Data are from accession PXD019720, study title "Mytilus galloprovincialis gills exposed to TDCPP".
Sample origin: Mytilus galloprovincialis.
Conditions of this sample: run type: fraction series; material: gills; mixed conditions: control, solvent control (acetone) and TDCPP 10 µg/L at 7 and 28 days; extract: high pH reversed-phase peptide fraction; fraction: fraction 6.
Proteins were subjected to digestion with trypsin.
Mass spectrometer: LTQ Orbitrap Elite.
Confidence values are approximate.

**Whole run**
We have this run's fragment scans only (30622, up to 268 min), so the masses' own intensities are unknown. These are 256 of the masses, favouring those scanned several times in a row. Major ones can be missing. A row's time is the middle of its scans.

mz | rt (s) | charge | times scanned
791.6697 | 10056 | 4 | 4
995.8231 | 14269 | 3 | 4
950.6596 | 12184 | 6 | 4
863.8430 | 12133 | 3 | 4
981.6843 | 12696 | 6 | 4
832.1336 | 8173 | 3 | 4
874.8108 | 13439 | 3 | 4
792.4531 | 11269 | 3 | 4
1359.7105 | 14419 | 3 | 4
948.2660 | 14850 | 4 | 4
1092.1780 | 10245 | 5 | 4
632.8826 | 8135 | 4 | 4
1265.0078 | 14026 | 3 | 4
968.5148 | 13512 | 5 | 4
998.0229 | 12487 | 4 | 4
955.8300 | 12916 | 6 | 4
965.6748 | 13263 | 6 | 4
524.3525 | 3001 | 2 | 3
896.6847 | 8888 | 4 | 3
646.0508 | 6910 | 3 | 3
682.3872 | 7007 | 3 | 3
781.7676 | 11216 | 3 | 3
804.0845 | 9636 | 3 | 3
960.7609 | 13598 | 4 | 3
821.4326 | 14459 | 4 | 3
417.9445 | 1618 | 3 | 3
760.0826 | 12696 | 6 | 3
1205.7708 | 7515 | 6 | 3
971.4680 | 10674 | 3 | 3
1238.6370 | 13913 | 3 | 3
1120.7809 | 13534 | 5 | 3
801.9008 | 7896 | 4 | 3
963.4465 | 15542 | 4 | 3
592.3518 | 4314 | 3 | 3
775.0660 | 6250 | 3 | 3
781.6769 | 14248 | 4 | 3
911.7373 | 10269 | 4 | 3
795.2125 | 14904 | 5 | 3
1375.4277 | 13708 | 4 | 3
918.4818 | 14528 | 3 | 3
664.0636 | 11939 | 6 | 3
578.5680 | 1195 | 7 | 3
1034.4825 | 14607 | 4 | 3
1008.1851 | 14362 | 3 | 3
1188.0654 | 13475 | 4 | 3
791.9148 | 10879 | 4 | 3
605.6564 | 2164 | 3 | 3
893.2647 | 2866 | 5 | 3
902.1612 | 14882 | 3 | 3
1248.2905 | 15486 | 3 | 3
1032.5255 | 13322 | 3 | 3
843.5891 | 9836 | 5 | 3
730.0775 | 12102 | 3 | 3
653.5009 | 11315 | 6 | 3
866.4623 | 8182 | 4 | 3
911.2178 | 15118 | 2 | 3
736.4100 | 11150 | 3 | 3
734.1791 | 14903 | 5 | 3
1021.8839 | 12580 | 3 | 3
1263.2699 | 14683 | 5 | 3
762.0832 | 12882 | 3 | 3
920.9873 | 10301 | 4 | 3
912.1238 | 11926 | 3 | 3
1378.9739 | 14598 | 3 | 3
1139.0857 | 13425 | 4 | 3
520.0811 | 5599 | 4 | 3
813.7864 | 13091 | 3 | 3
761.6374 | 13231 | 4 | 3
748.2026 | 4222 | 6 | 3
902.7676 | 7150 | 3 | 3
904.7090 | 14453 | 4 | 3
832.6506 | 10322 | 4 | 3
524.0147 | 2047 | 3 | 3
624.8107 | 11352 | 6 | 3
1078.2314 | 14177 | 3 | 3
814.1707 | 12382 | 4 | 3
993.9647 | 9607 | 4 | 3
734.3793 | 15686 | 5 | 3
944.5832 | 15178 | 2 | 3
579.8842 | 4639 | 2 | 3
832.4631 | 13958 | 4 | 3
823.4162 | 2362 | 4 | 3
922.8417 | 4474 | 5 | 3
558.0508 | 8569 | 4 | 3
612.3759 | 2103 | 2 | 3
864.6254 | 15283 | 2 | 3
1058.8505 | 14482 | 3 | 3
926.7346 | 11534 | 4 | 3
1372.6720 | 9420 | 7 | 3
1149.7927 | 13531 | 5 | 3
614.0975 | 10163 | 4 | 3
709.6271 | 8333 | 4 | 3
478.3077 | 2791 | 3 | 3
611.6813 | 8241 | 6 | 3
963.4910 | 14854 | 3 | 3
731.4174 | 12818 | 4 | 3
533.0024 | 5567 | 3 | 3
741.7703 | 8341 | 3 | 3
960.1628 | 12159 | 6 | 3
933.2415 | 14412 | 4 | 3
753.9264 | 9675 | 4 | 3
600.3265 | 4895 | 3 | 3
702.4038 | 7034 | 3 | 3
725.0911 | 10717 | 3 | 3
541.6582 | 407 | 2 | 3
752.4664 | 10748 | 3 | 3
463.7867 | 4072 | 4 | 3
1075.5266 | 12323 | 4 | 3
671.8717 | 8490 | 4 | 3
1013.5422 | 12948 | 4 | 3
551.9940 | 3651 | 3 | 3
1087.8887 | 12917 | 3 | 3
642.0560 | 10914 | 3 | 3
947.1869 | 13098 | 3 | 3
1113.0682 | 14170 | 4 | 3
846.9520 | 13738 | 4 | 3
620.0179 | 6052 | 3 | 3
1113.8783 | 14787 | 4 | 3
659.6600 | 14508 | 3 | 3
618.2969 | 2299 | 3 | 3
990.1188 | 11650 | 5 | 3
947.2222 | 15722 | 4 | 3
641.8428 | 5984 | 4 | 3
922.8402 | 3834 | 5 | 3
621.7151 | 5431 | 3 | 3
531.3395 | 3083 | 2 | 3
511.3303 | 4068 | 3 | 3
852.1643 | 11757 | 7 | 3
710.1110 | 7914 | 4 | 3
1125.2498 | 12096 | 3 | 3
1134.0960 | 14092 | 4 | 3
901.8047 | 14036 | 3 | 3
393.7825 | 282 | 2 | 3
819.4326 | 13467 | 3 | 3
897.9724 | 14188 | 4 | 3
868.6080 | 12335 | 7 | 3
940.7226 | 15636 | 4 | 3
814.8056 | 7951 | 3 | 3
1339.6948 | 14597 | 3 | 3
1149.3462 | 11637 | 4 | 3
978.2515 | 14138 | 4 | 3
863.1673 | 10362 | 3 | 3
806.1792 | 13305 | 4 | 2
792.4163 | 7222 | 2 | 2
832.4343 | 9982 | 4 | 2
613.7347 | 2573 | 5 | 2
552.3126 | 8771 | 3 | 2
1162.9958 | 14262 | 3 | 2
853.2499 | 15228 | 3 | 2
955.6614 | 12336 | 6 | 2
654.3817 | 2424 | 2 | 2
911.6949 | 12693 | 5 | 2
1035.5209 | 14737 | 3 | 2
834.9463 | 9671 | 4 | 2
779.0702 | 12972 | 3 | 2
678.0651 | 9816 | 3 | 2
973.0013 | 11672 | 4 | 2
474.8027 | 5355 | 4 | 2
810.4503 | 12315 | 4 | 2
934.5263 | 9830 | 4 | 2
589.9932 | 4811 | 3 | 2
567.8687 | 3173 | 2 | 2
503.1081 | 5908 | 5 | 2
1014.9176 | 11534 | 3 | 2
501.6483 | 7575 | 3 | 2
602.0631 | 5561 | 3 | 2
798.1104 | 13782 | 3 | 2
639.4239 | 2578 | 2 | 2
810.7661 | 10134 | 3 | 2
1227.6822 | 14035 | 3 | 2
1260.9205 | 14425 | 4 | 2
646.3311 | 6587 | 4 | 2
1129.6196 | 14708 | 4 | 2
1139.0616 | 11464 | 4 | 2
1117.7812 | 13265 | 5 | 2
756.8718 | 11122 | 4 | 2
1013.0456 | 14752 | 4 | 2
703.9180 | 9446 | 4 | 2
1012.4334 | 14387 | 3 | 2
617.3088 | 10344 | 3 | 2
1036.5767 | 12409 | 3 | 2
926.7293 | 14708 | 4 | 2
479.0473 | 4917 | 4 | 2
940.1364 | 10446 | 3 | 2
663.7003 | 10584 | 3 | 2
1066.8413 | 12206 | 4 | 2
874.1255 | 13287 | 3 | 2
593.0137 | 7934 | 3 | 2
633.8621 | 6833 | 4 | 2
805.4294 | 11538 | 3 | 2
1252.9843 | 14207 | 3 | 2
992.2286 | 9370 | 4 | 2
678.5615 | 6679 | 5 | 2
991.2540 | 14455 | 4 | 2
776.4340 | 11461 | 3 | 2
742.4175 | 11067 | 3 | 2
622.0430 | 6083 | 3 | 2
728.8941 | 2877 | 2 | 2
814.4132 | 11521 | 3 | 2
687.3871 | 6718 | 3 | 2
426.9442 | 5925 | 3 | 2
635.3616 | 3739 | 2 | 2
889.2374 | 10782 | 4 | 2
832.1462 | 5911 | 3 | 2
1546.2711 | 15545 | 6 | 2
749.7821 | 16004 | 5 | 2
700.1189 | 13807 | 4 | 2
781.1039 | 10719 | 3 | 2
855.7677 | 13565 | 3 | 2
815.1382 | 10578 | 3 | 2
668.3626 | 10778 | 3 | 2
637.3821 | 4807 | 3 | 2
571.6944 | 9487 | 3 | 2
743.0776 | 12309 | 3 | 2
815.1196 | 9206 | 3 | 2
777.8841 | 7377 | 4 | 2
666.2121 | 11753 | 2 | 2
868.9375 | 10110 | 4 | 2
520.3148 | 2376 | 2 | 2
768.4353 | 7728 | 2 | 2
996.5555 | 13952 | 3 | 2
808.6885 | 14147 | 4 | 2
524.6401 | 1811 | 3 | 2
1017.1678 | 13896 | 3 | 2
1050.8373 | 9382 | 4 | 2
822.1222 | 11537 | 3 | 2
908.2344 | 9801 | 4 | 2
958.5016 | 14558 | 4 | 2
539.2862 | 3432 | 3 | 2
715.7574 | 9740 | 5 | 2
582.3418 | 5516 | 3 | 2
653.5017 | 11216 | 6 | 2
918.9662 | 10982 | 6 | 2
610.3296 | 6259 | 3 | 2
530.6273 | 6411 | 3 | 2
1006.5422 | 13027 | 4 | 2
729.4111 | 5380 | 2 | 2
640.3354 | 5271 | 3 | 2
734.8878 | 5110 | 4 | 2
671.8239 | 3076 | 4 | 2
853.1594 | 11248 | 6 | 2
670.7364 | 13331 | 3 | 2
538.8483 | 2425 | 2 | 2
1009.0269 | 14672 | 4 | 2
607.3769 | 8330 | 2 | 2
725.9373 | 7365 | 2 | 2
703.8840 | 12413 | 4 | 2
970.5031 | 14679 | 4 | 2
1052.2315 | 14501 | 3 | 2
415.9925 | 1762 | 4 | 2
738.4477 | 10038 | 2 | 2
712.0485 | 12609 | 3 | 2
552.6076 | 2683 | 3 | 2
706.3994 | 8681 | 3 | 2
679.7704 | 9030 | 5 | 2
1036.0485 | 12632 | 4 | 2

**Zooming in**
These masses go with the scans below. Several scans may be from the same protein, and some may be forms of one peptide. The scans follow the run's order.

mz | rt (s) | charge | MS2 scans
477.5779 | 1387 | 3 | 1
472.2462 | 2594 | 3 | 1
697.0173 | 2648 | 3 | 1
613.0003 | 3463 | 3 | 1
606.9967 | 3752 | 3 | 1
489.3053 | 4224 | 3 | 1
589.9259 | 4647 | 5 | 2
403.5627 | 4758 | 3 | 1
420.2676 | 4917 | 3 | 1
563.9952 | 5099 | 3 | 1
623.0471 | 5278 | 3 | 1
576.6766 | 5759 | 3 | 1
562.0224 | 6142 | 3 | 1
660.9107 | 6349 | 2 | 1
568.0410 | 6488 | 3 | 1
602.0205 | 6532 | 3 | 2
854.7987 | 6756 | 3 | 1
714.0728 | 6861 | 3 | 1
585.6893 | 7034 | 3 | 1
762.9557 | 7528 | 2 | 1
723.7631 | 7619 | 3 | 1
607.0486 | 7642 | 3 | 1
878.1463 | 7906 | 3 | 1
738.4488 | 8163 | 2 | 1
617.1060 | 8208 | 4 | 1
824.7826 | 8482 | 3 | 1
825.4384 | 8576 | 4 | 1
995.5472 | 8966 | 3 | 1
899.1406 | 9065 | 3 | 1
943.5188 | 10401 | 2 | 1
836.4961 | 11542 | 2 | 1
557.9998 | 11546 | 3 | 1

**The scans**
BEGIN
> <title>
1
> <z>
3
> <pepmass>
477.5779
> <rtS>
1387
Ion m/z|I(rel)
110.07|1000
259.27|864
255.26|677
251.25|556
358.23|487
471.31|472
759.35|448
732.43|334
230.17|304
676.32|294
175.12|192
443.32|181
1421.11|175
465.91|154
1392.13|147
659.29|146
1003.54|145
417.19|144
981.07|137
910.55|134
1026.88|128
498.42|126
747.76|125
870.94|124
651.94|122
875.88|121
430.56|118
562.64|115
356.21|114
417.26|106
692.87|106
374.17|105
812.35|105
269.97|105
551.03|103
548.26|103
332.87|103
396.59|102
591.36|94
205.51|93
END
Leading candidate: (tmt)-QIHM(ox)QNQMR
Posterior probability: 99%
Protein: Plasminogen receptor (KT) (MGAL_10B078552, A0A8B6H5B8)
Explained peaks: 110.07 Imm-H, 175.12 y1, 230.17 whole tag, 358.23 b1, 417.19 y3-NH3, 443.32 a2, 471.31 b2, 548.26 y4, 659.29 y5-NH3, 676.32 y5, 759.35 y6-CH4SO

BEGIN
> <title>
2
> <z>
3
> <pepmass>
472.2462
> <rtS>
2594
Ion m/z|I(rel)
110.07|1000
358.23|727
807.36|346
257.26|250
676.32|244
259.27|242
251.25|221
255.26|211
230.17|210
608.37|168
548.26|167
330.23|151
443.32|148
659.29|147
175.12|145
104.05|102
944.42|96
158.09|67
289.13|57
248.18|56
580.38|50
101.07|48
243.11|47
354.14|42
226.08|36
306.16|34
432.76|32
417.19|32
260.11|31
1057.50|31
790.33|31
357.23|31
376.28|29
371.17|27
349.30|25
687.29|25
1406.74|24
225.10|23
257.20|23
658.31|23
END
Relative to scan 1, the neutral mass is about 16.00 Da lighter. The peaks in common include that scan's b1, y1, y4 and y5.
Leading candidate: (tmt)-QIHMQNQMR
Posterior probability: 99%
Protein: Plasminogen receptor (KT) (MGAL_10B078552, A0A8B6H5B8)
Explained peaks: 101.07 Imm-Q, 104.05 Imm-M, 110.07 Imm-H, 158.09 y1-NH3, 175.12 y1, 230.17 whole tag, 243.11 int(QN), 260.11 int(MQ), 289.13 y2-NH3, 306.16 y2, 330.23 a1, 358.23 b1, 371.17 int(QNQ), 417.19 y3-NH3, 443.32 a2, 548.26 y4, 580.38 a3, 608.37 b3, 659.29 y5-NH3, 676.32 y5, 790.33 y6-NH3, 807.36 y6, 944.42 y7, 1057.50 y8

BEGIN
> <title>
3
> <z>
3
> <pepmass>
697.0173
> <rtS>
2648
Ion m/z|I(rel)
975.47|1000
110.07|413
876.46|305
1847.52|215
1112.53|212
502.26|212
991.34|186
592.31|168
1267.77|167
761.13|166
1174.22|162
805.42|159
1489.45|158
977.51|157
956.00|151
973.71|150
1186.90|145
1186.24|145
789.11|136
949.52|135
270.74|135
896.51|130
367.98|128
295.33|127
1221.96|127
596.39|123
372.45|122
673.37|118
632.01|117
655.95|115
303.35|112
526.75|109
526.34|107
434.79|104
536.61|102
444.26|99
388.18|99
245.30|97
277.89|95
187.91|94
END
Leading candidate: (tmt)-SSTSVNATHGSVTEPTER
Posterior probability: 90%
Protein: Spermatogenesis-associated protein 7 (MGAL_10B087240, A0A8B6D7A4)
Explained peaks: 110.07 Imm-H, 388.18 y3-NH3, 502.26 y4, 592.31 b4, 673.37 b5-H2O, 805.42 b6, 876.46 b7, 949.52 a8, 975.47 y9, 977.51 b8, 1112.53 y10

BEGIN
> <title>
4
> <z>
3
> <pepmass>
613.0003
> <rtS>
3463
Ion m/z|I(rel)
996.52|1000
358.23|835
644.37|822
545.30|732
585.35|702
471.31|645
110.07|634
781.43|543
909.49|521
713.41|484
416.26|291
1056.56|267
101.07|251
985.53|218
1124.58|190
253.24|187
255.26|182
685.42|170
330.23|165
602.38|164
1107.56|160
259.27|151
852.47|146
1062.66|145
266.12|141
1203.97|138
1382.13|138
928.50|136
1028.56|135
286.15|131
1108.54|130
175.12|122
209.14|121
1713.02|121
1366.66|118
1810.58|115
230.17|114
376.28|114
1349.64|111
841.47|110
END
Leading candidate: (tmt)-QINQQSGAHVELQR
Posterior probability: 99%
Protein: Far upstream element-binding protein (MGAL_10B027877, A0A8B6FWW3)
Explained peaks: 101.07 Imm-Q, 110.07 Imm-H, 175.12 y1, 230.17 whole tag, 266.12 int(GAH), 286.15 y2-NH3, 330.23 a1, 358.23 b1, 416.26 y3, 471.31 b2, 545.30 y4, 585.35 b3, 644.37 y5, 685.42 a4, 713.41 b4, 781.43 y6, 841.47 b5, 852.47 y7, 909.49 y8, 928.50 b6, 985.53 b7, 996.52 y9, 1028.56 a8, 1056.56 b8, 1107.56 y10-NH3, 1124.58 y10

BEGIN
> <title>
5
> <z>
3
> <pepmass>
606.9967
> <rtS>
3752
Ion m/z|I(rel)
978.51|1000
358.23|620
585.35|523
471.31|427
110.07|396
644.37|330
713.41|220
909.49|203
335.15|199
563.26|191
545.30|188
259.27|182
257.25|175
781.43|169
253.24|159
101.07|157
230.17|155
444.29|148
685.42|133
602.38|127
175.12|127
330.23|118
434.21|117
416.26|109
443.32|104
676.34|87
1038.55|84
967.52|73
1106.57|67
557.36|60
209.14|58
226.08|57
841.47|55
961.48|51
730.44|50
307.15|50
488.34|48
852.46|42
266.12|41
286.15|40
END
Relative to scan 4, the neutral mass is about 18.01 Da lighter. The peaks in common include that scan's b5, y1, y3, y4, y5, y6, y7 and y8. Moved by the same mass: scan 4's b7 to 967.52, b8 to 1038.55, y9 to 978.51, y10 to 1106.57.
Leading candidate: (tmt)-QINQQS(-h2o)GAHVELQR
Posterior probability: 90%
Protein: Far upstream element-binding protein (MGAL_10B027877, A0A8B6FWW3)
Explained peaks: 101.07 Imm-Q, 110.07 Imm-H, 175.12 y1, 230.17 whole tag, 266.12 int(GAH), 286.15 y2-NH3, 330.23 a1, 335.15 int(S(-h2o)GAH), 358.23 b1, 416.26 y3, 443.32 a2, 471.31 b2, 545.30 y4, 557.36 a3, 585.35 b3, 644.37 y5, 685.42 a4, 713.41 b4, 781.43 y6, 841.47 b5, 852.46 y7, 909.49 y8, 961.48 y9-NH3, 967.52 b7, 978.51 y9, 1038.55 b8, 1106.57 y10

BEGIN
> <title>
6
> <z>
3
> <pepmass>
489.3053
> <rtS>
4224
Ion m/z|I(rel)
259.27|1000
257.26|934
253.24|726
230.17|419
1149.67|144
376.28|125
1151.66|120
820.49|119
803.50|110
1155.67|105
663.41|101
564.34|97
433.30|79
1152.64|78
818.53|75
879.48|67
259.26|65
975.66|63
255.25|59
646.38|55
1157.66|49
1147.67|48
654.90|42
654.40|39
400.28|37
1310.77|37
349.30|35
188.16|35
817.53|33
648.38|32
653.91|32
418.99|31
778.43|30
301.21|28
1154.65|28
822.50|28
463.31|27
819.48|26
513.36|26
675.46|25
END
Leading candidate: (tmt)-K(tmt)TDVMGK(tmt)
Posterior probability: 90%
Protein: Endophilin-A (MGAL_10B082598, A0A8B6HC05)
Explained peaks: 230.17 whole tag, 376.28 y1, 433.30 y2, 564.34 y3, 646.38 y4-NH3, 663.41 y4, 778.43 y5, 803.50 b3, 879.48 y6

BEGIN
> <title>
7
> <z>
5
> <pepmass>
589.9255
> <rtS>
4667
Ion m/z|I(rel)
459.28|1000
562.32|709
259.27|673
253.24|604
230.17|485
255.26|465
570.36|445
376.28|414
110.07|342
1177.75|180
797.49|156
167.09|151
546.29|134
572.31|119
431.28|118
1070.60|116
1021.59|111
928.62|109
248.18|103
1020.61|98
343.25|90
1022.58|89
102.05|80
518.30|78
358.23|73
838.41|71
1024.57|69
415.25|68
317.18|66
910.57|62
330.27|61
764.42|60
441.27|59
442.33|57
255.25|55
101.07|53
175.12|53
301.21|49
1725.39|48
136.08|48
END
Leading candidate: (tmt)-LVK(tmt)EPNNQGGNEHC(cam)INIH(cam)K(tmt)
Posterior probability: 40%
Protein: C-type lectin domain-containing protein (MGAL_10B027282, A0A8B6EW47), if the peptide is right
Explained peaks: 101.07 Imm-Q, 102.05 Imm-E, 110.07 Imm-H, 230.17 whole tag, 343.25 b1, 376.28 y1, 442.33 b2, 570.36 y2, 797.49 y4, 838.41 y12-NH3^2, 910.57 y5, 928.62 b4, 1070.60 y6

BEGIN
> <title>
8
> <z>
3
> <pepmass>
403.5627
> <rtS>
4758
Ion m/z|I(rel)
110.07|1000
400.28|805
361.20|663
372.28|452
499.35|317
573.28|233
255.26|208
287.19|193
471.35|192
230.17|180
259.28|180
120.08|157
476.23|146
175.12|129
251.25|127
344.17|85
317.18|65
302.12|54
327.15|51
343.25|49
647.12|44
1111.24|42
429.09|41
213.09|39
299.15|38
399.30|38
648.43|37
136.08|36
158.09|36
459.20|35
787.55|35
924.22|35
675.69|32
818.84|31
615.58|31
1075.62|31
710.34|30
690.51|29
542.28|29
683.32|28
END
Leading candidate: (tmt)-GLVHPDWR
Posterior probability: 99%
Protein: HECT-type E3 ubiquitin transferase (MGAL_10B066880, A0A8B6G1D3)
Explained peaks: 110.07 Imm-H, 158.09 y1-NH3, 175.12 y1, 213.09 int(PD), 230.17 whole tag, 287.19 b1, 302.12 int(DW), 344.17 y2-NH3, 361.20 y2, 372.28 a2, 400.28 b2, 459.20 y3-NH3, 471.35 a3, 476.23 y3, 499.35 b3, 573.28 y4, 710.34 y5

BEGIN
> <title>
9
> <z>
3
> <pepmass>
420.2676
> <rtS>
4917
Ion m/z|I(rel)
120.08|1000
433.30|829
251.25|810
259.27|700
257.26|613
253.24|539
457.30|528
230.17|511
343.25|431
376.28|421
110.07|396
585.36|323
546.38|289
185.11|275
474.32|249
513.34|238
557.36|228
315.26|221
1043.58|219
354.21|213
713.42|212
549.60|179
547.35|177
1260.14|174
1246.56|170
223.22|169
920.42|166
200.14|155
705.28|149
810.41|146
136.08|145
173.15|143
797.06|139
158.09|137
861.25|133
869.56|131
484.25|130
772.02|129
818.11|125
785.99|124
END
Leading candidate: (tmt)-INQQLGK(tmt)
Posterior probability: 99%
Protein: Far upstream element-binding protein (MGAL_10B027877, A0A8B6FWW3)
Explained peaks: 230.17 whole tag, 315.26 a1, 343.25 b1, 376.28 y1, 433.30 y2, 457.30 b2, 484.25 int(NQQL), 546.38 y3, 557.36 a3, 585.36 b3, 713.42 b4

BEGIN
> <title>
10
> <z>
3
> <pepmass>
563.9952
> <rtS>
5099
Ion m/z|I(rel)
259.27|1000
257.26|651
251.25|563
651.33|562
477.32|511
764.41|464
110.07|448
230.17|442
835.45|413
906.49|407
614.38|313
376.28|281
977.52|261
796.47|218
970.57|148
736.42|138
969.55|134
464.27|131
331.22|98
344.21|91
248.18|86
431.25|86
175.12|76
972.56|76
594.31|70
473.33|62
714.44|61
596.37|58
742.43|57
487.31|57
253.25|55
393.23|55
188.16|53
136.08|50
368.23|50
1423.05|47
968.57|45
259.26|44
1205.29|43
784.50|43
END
Leading candidate: (tmt)-NSYGLAAAVHTK(tmt)
Posterior probability: 99%
Protein: aldehyde dehydrogenase (NAD(+)) (MGAL_10B044664, A0A8B6CHV9)
Explained peaks: 110.07 Imm-H, 136.08 Imm-Y, 230.17 whole tag, 344.21 b1, 376.28 y1, 431.25 b2, 477.32 y2, 594.31 b3, 596.37 y3-H2O, 614.38 y3, 651.33 b4, 736.42 a5, 764.41 b5, 835.45 b6, 906.49 b7, 977.52 b8

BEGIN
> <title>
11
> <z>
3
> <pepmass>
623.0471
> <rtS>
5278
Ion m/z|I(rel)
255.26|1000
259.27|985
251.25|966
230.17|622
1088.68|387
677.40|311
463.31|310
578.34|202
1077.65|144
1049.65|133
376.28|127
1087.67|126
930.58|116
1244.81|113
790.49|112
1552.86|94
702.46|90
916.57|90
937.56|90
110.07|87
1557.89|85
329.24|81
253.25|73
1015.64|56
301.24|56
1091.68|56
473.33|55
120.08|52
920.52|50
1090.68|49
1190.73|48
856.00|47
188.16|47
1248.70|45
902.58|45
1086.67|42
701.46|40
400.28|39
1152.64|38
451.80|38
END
Leading candidate: (tmt)-K(tmt)QSQFIVDSK(tmt)
Posterior probability: 99%
Protein: ODAD1 central coiled coil region domain-containing protein (MGAL_10B008103, A0A8B6EZQ0)
Explained peaks: 120.08 Imm-F, 230.17 whole tag, 376.28 y1, 463.31 y2, 578.34 y3, 677.40 y4, 790.49 y5, 902.58 a4, 920.52 y6-NH3, 930.58 b4, 937.56 y6, 1049.65 a5, 1077.65 b5, 1152.64 y8, 1190.73 b6

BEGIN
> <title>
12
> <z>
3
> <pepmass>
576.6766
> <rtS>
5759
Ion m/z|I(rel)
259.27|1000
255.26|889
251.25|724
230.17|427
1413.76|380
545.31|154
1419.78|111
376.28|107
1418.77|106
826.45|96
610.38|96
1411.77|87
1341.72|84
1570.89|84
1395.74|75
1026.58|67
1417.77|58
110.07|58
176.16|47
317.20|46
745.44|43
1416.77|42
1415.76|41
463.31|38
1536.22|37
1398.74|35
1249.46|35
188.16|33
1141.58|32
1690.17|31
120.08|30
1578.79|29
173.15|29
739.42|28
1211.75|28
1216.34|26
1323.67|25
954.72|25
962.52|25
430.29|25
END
Leading candidate: (tmt)-SLDK(tmt)SEFSK(tmt)
Posterior probability: 90%
Protein: EF-hand domain-containing protein (AM593_08310, A0A3R5Q145)
Explained peaks: 120.08 Imm-F, 230.17 whole tag, 317.20 b1, 376.28 y1, 430.29 b2, 463.31 y2, 545.31 b3, 610.38 y3, 739.42 y4, 826.45 y5

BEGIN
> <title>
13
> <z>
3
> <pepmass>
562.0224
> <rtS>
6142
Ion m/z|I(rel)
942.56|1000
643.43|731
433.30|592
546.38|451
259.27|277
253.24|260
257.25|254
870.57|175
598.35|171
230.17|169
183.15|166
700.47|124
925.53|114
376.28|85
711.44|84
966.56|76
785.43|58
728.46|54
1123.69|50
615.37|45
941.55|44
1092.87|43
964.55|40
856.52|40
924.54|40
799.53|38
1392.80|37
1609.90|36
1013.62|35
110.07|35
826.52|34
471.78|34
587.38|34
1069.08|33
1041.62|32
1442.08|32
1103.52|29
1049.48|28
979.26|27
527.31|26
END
Leading candidate: (tmt)-RTGAIVDVPIGK(tmt)
Posterior probability: 99%
Protein: ATP synthase subunit alpha (MGAL_10B056553, A0A8B6CRC1)
Explained peaks: 230.17 whole tag, 376.28 y1, 433.30 y2, 471.78 b7^2, 527.31 b3-NH3, 546.38 y3, 587.38 a4, 598.35 b4-NH3, 615.37 b4, 643.43 y4, 700.47 a5, 711.44 b5-NH3, 728.46 b5, 924.54 b7-H2O, 925.53 b7-NH3, 942.56 b7, 1013.62 a8, 1041.62 b8, 1123.69 y9-NH3

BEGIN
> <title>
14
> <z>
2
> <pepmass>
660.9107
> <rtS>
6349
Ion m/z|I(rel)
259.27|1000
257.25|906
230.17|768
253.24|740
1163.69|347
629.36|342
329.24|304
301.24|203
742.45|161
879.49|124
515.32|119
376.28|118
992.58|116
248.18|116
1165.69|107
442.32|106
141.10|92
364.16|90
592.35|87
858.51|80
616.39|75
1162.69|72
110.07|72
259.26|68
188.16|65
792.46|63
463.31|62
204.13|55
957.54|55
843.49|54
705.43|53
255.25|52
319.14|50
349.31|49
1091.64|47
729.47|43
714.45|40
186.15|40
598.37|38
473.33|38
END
Leading candidate: (tmt)-VISSIESK(tmt)
Posterior probability: 99%
Protein: 14-3-3 protein epsilon (MGAL_10B065428, A0A8B6HIS2)
Explained peaks: 230.17 whole tag, 301.24 a1, 329.24 b1, 376.28 y1, 442.32 b2, 463.31 y2, 592.35 y3, 598.37 b4-H2O, 616.39 b4, 705.43 y4, 729.47 b5, 792.46 y5, 858.51 b6, 879.49 y6, 992.58 y7

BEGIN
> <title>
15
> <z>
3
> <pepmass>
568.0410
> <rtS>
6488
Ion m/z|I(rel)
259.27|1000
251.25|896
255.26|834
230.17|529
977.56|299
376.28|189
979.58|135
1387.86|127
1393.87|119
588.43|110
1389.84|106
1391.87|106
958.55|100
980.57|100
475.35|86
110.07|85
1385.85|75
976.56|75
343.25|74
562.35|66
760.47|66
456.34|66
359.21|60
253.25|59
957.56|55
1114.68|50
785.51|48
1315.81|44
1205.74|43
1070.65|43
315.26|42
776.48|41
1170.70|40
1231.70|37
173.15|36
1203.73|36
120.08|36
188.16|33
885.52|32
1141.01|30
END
Leading candidate: (tmt)-LIK(tmt)EGDIVK(tmt)
Posterior probability: 90%
Protein: ATP synthase subunit alpha (MGAL_10B056553, A0A8B6CRC1)
Explained peaks: 230.17 whole tag, 315.26 a1, 343.25 b1, 376.28 y1, 456.34 b2, 475.35 y2, 588.43 y3, 760.47 y5, 1114.68 b6

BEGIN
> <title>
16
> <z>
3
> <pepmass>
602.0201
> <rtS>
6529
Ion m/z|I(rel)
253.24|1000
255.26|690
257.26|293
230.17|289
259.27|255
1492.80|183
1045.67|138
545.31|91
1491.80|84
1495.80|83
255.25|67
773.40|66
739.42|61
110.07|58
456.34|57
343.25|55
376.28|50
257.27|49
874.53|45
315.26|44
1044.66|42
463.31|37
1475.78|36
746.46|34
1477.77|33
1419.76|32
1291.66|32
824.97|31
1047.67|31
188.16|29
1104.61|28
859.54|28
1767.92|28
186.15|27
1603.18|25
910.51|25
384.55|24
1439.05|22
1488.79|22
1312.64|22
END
Leading candidate: (tmt)-SLDK(tmt)YEFSK(tmt)
Posterior probability: 75%
Protein: a variant or close relative of EF-hand domain-containing protein (AM593_08310, A0A3R5Q145), if the peptide is right
Explained peaks: 230.17 whole tag, 376.28 y1, 463.31 y2, 545.31 b3, 739.42 y4

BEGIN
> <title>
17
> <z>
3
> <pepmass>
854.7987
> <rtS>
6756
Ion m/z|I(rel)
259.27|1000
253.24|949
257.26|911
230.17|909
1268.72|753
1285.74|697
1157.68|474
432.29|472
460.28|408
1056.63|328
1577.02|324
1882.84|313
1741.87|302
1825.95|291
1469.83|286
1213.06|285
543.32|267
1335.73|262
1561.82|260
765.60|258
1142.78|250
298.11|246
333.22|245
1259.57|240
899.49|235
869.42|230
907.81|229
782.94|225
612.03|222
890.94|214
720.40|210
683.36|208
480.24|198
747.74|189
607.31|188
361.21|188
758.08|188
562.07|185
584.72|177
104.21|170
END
Leading candidate: (tmt)-MVM(ox)IQDSNIQTANEK(tmt)PLR
Posterior probability: 90%
Protein: Far upstream element-binding protein (MGAL_10B027877, A0A8B6FWW3)
Explained peaks: 230.17 whole tag, 333.22 a1, 361.21 b1, 432.29 a2, 460.28 b2, 543.32 b3-CH4SO, 607.31 b3, 720.40 b4, 899.49 b6-CH4SO, 1056.63 y7, 1157.68 y8, 1268.72 y9-NH3, 1285.74 y9, 1825.95 y14-NH3

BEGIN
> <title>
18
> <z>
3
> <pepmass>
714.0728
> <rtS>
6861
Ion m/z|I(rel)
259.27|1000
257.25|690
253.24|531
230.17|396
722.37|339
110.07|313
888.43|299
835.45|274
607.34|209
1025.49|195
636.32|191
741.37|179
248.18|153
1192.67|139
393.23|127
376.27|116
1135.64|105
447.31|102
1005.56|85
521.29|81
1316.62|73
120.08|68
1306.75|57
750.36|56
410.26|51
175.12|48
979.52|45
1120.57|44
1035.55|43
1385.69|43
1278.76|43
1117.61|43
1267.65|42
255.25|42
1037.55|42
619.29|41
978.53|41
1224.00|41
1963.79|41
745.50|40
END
Leading candidate: (tmt)-K(tmt)TGQFDGIIDC(cam)AK(tmt)
Posterior probability: 99%
Protein: Solute carrier family 25 (Mitochondrial phosphate transporter), member 23/24/25/41 (MGAL_10B016271, A0A8B6GJA5)
Explained peaks: 120.08 Imm-F, 230.17 whole tag, 376.27 y1, 447.31 y2, 607.34 y3, 722.37 y4, 745.50 b3, 835.45 y5, 1005.56 y7, 1120.57 y8, 1135.64 b6, 1192.67 b7, 1267.65 y9

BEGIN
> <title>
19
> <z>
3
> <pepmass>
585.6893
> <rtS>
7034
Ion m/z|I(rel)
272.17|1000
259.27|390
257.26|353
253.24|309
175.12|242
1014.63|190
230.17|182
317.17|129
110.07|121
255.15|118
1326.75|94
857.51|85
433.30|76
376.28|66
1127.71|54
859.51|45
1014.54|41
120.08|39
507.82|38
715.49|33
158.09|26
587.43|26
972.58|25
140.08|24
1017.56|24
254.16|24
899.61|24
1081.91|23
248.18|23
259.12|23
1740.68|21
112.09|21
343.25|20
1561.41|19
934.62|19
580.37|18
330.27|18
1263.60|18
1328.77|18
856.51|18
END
Leading candidate: (tmt)-K(tmt)QIADLIGADPR
Posterior probability: 99%
Protein: Cysteine desulfurase (MGAL_10B085461, A0A8B6GZT3)
Explained peaks: 112.09 Imm-R-NH3, 158.09 y1-NH3, 175.12 y1, 230.17 whole tag, 254.16 y2-H2O, 255.15 y2-NH3, 272.17 y2, 507.82 b5^2, 587.43 b1, 715.49 b2, 899.61 b4, 1014.63 b5, 1127.71 b6

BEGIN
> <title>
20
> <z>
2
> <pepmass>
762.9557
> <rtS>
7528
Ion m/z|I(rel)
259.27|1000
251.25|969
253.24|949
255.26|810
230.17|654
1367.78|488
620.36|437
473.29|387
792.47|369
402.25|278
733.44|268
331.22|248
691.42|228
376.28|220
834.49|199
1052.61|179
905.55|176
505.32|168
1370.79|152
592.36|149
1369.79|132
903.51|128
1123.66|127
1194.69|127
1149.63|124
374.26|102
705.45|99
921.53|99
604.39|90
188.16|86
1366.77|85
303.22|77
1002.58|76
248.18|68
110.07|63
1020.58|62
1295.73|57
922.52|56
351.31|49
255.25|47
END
Leading candidate: (tmt)-TAAFITSVEK(tmt)
Posterior probability: 99%
Protein: glutamate dehydrogenase [NAD(P)(+)] (MGAL_10B037537, A0A8B6DQP9)
Explained peaks: 230.17 whole tag, 303.22 a1, 331.22 b1, 374.26 a2, 376.28 y1, 402.25 b2, 473.29 b3, 505.32 y2, 592.36 a4, 604.39 y3, 620.36 b4, 691.42 y4, 705.45 a5, 733.44 b5, 792.47 y5, 834.49 b6, 903.51 b7-H2O, 905.55 y6, 921.53 b7, 1002.58 b8-H2O, 1052.61 y7, 1123.66 y8, 1149.63 b9, 1194.69 y9

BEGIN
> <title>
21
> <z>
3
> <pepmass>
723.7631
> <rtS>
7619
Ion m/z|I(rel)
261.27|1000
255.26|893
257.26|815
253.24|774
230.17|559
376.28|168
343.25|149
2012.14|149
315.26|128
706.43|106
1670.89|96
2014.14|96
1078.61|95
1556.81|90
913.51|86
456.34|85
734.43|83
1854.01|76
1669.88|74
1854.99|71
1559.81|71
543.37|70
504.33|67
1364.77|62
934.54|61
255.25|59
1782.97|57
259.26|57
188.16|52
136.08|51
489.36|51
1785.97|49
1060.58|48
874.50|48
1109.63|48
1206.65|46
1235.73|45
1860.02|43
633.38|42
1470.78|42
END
Leading candidate: (tmt)-ILSYVESGK(tmt)TEGAK(tmt)
Posterior probability: 99%
Protein: Omega-crystallin (MGAL_10B070892, A0A8B6GTS1)
Explained peaks: 136.08 Imm-Y, 230.17 whole tag, 315.26 a1, 343.25 b1, 376.28 y1, 456.34 b2, 504.33 y3, 543.37 b3, 633.38 y4, 706.43 b4, 734.43 y5, 934.54 b6, 1060.58 b8-H2O, 1078.61 b8, 1235.73 y8, 1364.77 y9

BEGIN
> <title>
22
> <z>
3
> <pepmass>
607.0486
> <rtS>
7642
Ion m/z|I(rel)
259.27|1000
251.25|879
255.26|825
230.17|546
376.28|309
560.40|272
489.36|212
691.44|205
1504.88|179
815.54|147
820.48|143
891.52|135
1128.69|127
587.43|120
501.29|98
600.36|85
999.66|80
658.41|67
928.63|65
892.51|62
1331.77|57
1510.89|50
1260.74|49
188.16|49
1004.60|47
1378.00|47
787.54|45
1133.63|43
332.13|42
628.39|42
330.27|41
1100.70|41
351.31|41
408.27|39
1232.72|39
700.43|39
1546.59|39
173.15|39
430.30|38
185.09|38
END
Leading candidate: (tmt)-K(tmt)VEIAEMALK(tmt)
Posterior probability: 99%
Protein: Cilia- and flagella-associated protein 263 (MGAL_10B007640, A0A8B6G7C8)
Explained peaks: 230.17 whole tag, 332.13 int(AEM), 376.28 y1, 408.27 b3^2, 489.36 y2, 560.40 y3, 587.43 b1, 691.44 y4, 787.54 a3, 815.54 b3, 820.48 y5, 891.52 y6, 928.63 b4, 999.66 b5, 1004.60 y7, 1128.69 b6, 1133.63 y8, 1232.72 y9

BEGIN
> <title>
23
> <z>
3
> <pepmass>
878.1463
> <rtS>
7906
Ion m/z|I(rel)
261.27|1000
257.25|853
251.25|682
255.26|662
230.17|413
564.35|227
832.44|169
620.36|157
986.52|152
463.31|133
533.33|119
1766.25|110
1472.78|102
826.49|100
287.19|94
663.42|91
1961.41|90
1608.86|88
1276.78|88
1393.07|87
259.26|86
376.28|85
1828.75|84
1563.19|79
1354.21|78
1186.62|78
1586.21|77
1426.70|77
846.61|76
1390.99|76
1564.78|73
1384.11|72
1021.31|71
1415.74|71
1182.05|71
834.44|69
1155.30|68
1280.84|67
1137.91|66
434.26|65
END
Leading candidate: (tmt)-GFVSPDK(tmt)QESLC(cam)YVTSK(tmt)
Posterior probability: 99%
Protein: Uncharacterized protein (MGAL_10B001073, A0A8B6H6F6)
Explained peaks: 230.17 whole tag, 287.19 b1, 376.28 y1, 434.26 b2, 463.31 y2, 533.33 b3, 564.35 y3, 620.36 b4, 663.42 y4, 826.49 y5, 832.44 b6, 986.52 y6, 1426.70 y10-NH3

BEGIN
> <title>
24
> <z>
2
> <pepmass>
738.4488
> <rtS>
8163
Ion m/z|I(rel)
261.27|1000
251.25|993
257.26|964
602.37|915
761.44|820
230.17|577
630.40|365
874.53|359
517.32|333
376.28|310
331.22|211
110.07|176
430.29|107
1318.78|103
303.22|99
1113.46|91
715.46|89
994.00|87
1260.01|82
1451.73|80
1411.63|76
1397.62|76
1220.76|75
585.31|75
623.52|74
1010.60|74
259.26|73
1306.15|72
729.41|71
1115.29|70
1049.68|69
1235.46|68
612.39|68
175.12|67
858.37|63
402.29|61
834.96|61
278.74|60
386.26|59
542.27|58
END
Leading candidate: (tmt)-TVSIMIPEK(tmt)
Posterior probability: 99%
Protein: Omega-crystallin (MGAL_10B070892, A0A8B6GTS1)
Explained peaks: 230.17 whole tag, 303.22 a1, 331.22 b1, 376.28 y1, 402.29 a2, 430.29 b2, 517.32 b3, 602.37 y3, 612.39 b4-H2O, 630.40 b4, 715.46 y4, 761.44 b5, 874.53 b6

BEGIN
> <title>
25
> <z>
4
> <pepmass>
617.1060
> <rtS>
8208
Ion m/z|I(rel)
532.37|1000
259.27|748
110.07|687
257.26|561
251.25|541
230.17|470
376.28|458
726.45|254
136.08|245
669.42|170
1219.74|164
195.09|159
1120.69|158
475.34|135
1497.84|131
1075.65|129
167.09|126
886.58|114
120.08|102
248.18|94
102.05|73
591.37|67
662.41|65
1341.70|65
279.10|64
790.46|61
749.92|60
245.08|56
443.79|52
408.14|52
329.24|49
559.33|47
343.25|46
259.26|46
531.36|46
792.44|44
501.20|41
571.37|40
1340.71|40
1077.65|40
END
Leading candidate: (tmt)-K(tmt)AIDFSVYDEIGHGVK(tmt)
Posterior probability: 99%
Protein: Abl interactor (MGAL_10B054281, A0A8B6D7N6)
Explained peaks: 102.05 Imm-E, 110.07 Imm-H, 120.08 Imm-F, 136.08 Imm-Y, 167.09 int(GH-CO), 195.09 int(GH), 230.17 whole tag, 245.08 int(DE), 279.10 int(YD), 376.28 y1, 408.14 int(YDE), 443.79 b4^2, 475.34 y2, 532.37 y3, 669.42 y4, 726.45 y5, 886.58 b4, 1120.69 b6, 1219.74 b7, 1497.84 b9

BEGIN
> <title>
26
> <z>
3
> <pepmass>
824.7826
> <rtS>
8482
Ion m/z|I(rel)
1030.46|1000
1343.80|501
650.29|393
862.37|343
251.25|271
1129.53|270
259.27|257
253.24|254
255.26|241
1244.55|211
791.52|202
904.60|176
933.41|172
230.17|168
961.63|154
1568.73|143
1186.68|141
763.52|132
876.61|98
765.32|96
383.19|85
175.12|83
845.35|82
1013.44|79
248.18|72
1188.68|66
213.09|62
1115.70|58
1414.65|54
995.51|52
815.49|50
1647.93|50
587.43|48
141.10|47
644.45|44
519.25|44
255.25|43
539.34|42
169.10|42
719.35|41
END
Leading candidate: (tmt)-K(tmt)GFIGPGIDVPAPDMGTGER
Posterior probability: 99%
Protein: glutamate dehydrogenase [NAD(P)(+)] (MGAL_10B037537, A0A8B6DQP9)
Explained peaks: 141.10 int(PA-CO), 169.10 int(PA), 175.12 y1, 213.09 int(PD), 230.17 whole tag, 383.19 int(PGID), 519.25 y5, 587.43 b1, 644.45 b2, 650.29 y6, 763.52 a3, 765.32 y7, 791.52 b3, 845.35 y8-NH3, 862.37 y8, 876.61 a4, 904.60 b4, 933.41 y9, 961.63 b5, 1013.44 y10-NH3, 1030.46 y10, 1115.70 b7, 1129.53 y11, 1244.55 y12, 1343.80 b9, 1414.65 y14, 1568.73 y16

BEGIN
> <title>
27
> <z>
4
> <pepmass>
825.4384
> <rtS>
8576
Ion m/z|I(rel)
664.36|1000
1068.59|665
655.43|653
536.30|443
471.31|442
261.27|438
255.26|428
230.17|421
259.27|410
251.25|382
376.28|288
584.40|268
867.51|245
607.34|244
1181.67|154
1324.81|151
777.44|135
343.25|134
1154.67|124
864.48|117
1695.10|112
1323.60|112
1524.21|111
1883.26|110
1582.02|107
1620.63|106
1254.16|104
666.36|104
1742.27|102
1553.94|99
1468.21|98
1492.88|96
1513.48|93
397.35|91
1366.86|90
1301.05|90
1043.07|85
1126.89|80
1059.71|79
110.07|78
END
Leading candidate: (tmt)-IQIAPDSGGLPDRPC(cam)QLTGSAASIGAC(cam)K(tmt)
Posterior probability: 90%
Protein: Far upstream element-binding protein (MGAL_10B027877, A0A8B6FWW3)
Explained peaks: 230.17 whole tag, 343.25 b1, 376.28 y1, 471.31 b2, 536.30 y2, 584.40 b3, 607.34 y3, 655.43 b4, 664.36 y4, 777.44 y5, 864.48 y6, 867.51 b6, 1068.59 b9, 1181.67 b10

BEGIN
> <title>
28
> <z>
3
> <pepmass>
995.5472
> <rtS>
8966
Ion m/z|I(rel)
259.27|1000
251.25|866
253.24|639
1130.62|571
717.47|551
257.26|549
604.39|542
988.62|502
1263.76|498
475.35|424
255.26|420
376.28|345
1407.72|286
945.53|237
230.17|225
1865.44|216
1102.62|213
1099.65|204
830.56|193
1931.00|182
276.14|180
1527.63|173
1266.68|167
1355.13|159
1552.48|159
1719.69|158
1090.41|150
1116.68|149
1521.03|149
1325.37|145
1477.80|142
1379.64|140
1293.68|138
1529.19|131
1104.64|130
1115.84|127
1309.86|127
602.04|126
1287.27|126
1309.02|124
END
Leading candidate: (tmt)-K(tmt)NEDGQYNTNVFQGTILEVK(tmt)
Posterior probability: 99%
Protein: Uncharacterized protein (MGAL_10B090252, A0A8B6CXJ4)
Explained peaks: 230.17 whole tag, 276.14 int(FQ), 376.28 y1, 475.35 y2, 604.39 y3, 717.47 y4, 830.56 y5, 945.53 b4, 988.62 y7, 1099.65 y8-NH3, 1102.62 a6, 1116.68 y8, 1130.62 b6, 1263.76 y9, 1293.68 b7, 1407.72 b8

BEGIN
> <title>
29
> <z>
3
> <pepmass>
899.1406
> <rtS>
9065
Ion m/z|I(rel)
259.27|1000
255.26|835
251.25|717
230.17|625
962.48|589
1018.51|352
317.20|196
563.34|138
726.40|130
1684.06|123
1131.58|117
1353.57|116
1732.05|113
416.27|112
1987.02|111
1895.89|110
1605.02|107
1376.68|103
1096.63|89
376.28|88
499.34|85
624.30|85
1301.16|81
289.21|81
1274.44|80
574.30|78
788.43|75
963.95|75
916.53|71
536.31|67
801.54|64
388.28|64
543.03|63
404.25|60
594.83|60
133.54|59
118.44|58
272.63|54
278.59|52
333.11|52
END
Leading candidate: (tmt)-SVFYYEIMNK(tmt)PEEAC(cam)K(tmt)
Posterior probability: 99%
Protein: 14-3-3 protein epsilon (MGAL_10B065428, A0A8B6HIS2)
Explained peaks: 230.17 whole tag, 289.21 a1, 317.20 b1, 376.28 y1, 388.28 a2, 416.27 b2, 536.31 y2, 563.34 b3, 726.40 b4, 962.48 y6, 1018.51 b6, 1131.58 b7, 1376.68 b9

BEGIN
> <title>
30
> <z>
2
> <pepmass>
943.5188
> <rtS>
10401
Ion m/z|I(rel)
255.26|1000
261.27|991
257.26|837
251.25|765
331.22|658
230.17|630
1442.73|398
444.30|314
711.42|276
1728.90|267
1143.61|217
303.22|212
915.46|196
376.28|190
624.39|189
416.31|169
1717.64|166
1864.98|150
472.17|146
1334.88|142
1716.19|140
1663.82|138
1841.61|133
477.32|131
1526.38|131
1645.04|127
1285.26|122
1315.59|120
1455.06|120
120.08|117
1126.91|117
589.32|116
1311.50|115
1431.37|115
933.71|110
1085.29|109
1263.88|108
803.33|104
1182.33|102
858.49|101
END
Leading candidate: (tmt)-TIPSDGDLFSFTK(tmt)
Posterior probability: 99%
Protein: Omega-crystallin (MGAL_10B070892, A0A8B6GTS1)
Explained peaks: 120.08 Imm-F, 230.17 whole tag, 303.22 a1, 331.22 b1, 376.28 y1, 416.31 a2, 444.30 b2, 472.17 int(PSDGD), 477.32 y2, 624.39 y3, 711.42 y4, 858.49 y5, 915.46 b7, 1143.61 y8, 1442.73 y11

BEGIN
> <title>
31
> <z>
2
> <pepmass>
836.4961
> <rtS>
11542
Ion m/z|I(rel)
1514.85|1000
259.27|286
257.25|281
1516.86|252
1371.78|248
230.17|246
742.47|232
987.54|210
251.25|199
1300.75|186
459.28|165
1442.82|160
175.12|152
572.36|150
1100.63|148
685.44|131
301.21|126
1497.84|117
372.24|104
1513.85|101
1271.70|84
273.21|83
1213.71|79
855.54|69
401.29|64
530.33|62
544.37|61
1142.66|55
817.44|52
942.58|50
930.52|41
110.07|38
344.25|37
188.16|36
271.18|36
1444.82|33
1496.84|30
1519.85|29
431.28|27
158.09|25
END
Leading candidate: (tmt)-AASLLGLSAEELLR
Posterior probability: 99%
Protein: Myosin XVIII (MGAL_10B019248, A0A8B6FHP7)
Explained peaks: 158.09 y1-NH3, 175.12 y1, 230.17 whole tag, 271.18 y2-NH3, 273.21 a1, 301.21 b1, 344.25 a2, 372.24 b2, 401.29 y3, 431.28 a3, 459.28 b3, 530.33 y4, 544.37 a4, 572.36 b4, 685.44 b5, 742.47 b6, 817.44 y7, 855.54 b7, 930.52 y8, 942.58 b8, 987.54 y9, 1100.63 y10, 1142.66 b10, 1213.71 y11, 1271.70 b11, 1300.75 y12, 1371.78 y13

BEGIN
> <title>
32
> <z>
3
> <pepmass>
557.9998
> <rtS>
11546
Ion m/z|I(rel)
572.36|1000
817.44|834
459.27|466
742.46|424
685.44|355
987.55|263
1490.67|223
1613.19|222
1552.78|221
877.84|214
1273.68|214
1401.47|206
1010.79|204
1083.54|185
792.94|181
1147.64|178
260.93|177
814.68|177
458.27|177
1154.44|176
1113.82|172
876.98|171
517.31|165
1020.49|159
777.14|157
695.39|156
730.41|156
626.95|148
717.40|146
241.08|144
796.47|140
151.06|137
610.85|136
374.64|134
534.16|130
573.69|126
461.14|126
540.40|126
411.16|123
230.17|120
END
The same neutral mass as scan 31, in a different charge state and at about the same time. Recurring here: that scan's b3, b4, b5, b6, y7 and y9.
Leading candidate: (tmt)-AASLLGLSAEELLR
Posterior probability: 90%
Protein: Myosin XVIII (MGAL_10B019248, A0A8B6FHP7)
Explained peaks: 230.17 whole tag, 459.27 b3, 572.36 b4, 685.44 b5, 730.41 y6, 742.46 b6, 817.44 y7, 987.55 y9

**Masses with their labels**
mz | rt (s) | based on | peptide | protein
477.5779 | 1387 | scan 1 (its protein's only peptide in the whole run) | (tmt)-QIHM(ox)QNQMR | Plasminogen receptor (KT) (A0A8B6H5B8) (rests on one peptide)
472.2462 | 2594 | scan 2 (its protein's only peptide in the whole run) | (tmt)-QIHMQNQMR | Plasminogen receptor (KT) (A0A8B6H5B8) (rests on one peptide)
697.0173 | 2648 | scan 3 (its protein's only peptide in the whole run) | (tmt)-SSTSVNATHGSVTEPTER | Spermatogenesis-associated protein 7 (A0A8B6D7A4) (rests on one peptide)
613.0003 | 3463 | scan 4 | (tmt)-QINQQSGAHVELQR | Far upstream element-binding protein (A0A8B6FWW3)
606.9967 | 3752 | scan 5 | (tmt)-QINQQS(-h2o)GAHVELQR | Far upstream element-binding protein (A0A8B6FWW3)
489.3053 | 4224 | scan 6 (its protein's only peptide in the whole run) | (tmt)-K(tmt)TDVMGK(tmt) | Endophilin-A (A0A8B6HC05) (rests on one peptide)
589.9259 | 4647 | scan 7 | (tmt)-LVK(tmt)EPNNQGGNEHC(cam)INIH(cam)K(tmt) (only a guess) | C-type lectin domain-containing protein (A0A8B6EW47), if the peptide is right
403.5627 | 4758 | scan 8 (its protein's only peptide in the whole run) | (tmt)-GLVHPDWR | HECT-type E3 ubiquitin transferase (A0A8B6G1D3) (rests on one peptide)
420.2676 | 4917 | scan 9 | (tmt)-INQQLGK(tmt) | Far upstream element-binding protein (A0A8B6FWW3)
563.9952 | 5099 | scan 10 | (tmt)-NSYGLAAAVHTK(tmt) | aldehyde dehydrogenase (NAD(+)) (A0A8B6CHV9)
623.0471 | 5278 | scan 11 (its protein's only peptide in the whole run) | (tmt)-K(tmt)QSQFIVDSK(tmt) | ODAD1 central coiled coil region domain-containing protein (A0A8B6EZQ0) (rests on one peptide)
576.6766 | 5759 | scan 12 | (tmt)-SLDK(tmt)SEFSK(tmt) | EF-hand domain-containing protein (A0A3R5Q145)
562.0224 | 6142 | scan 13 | (tmt)-RTGAIVDVPIGK(tmt) | ATP synthase subunit alpha (A0A8B6CRC1)
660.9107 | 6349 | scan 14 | (tmt)-VISSIESK(tmt) | 14-3-3 protein epsilon (A0A8B6HIS2)
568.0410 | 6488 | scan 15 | (tmt)-LIK(tmt)EGDIVK(tmt) | ATP synthase subunit alpha (A0A8B6CRC1)
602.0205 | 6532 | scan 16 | (tmt)-SLDK(tmt)YEFSK(tmt) (uncertain) | a variant or close relative of EF-hand domain-containing protein (A0A3R5Q145), if the peptide is right
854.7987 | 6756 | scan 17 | (tmt)-MVM(ox)IQDSNIQTANEK(tmt)PLR | Far upstream element-binding protein (A0A8B6FWW3)
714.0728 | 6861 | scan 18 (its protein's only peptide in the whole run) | (tmt)-K(tmt)TGQFDGIIDC(cam)AK(tmt) | Solute carrier family 25 (Mitochondrial phosphate transporter), member 23/24/25/41 (A0A8B6GJA5) (rests on one peptide)
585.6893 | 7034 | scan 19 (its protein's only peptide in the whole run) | (tmt)-K(tmt)QIADLIGADPR | Cysteine desulfurase (A0A8B6GZT3) (rests on one peptide)
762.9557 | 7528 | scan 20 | (tmt)-TAAFITSVEK(tmt) | glutamate dehydrogenase [NAD(P)(+)] (A0A8B6DQP9)
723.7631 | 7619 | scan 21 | (tmt)-ILSYVESGK(tmt)TEGAK(tmt) | Omega-crystallin (A0A8B6GTS1)
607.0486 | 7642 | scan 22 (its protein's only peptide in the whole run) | (tmt)-K(tmt)VEIAEMALK(tmt) | Cilia- and flagella-associated protein 263 (A0A8B6G7C8) (rests on one peptide)
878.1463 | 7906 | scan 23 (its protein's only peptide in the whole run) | (tmt)-GFVSPDK(tmt)QESLC(cam)YVTSK(tmt) | Uncharacterized protein (A0A8B6H6F6) (rests on one peptide)
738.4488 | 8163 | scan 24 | (tmt)-TVSIMIPEK(tmt) | Omega-crystallin (A0A8B6GTS1)
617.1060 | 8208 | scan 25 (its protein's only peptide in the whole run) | (tmt)-K(tmt)AIDFSVYDEIGHGVK(tmt) | Abl interactor (A0A8B6D7N6) (rests on one peptide)
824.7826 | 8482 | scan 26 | (tmt)-K(tmt)GFIGPGIDVPAPDMGTGER | glutamate dehydrogenase [NAD(P)(+)] (A0A8B6DQP9)
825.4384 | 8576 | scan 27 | (tmt)-IQIAPDSGGLPDRPC(cam)QLTGSAASIGAC(cam)K(tmt) | Far upstream element-binding protein (A0A8B6FWW3)
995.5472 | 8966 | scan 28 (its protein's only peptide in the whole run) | (tmt)-K(tmt)NEDGQYNTNVFQGTILEVK(tmt) | Uncharacterized protein (A0A8B6CXJ4) (rests on one peptide)
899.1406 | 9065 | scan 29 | (tmt)-SVFYYEIMNK(tmt)PEEAC(cam)K(tmt) | 14-3-3 protein epsilon (A0A8B6HIS2)
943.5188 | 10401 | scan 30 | (tmt)-TIPSDGDLFSFTK(tmt) | Omega-crystallin (A0A8B6GTS1)
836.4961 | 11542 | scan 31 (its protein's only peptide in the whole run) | (tmt)-AASLLGLSAEELLR | Myosin XVIII (A0A8B6FHP7) (rests on one peptide)
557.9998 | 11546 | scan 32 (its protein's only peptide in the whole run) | (tmt)-AASLLGLSAEELLR | Myosin XVIII (A0A8B6FHP7) (rests on one peptide)

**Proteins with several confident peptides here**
- Scans 4, 5, 9, 17 and 27: 4 peptides of Far upstream element-binding protein (MGAL_10B027877, A0A8B6FWW3). These scans cover residues 81-87, 146-173, 244-261 and 446-459 of its 727 residues.
- Scans 13 and 15: 2 peptides of ATP synthase subunit alpha (MGAL_10B056553, A0A8B6CRC1). These scans cover residues 122-142 of its 551 residues.
- Scans 14 and 29: 2 peptides of 14-3-3 protein epsilon (MGAL_10B065428, A0A8B6HIS2). These scans cover residues 68-75 and 190-205 of its 260 residues.
- Scans 20 and 26: 2 peptides of glutamate dehydrogenase [NAD(P)(+)] (MGAL_10B037537, A0A8B6DQP9). These scans cover residues 196-215 and 520-529 of its 542 residues.
- Scans 21, 24 and 30: 3 peptides of Omega-crystallin (MGAL_10B070892, A0A8B6GTS1). These scans cover residues 138-150, 348-361 and 485-493 of its 495 residues.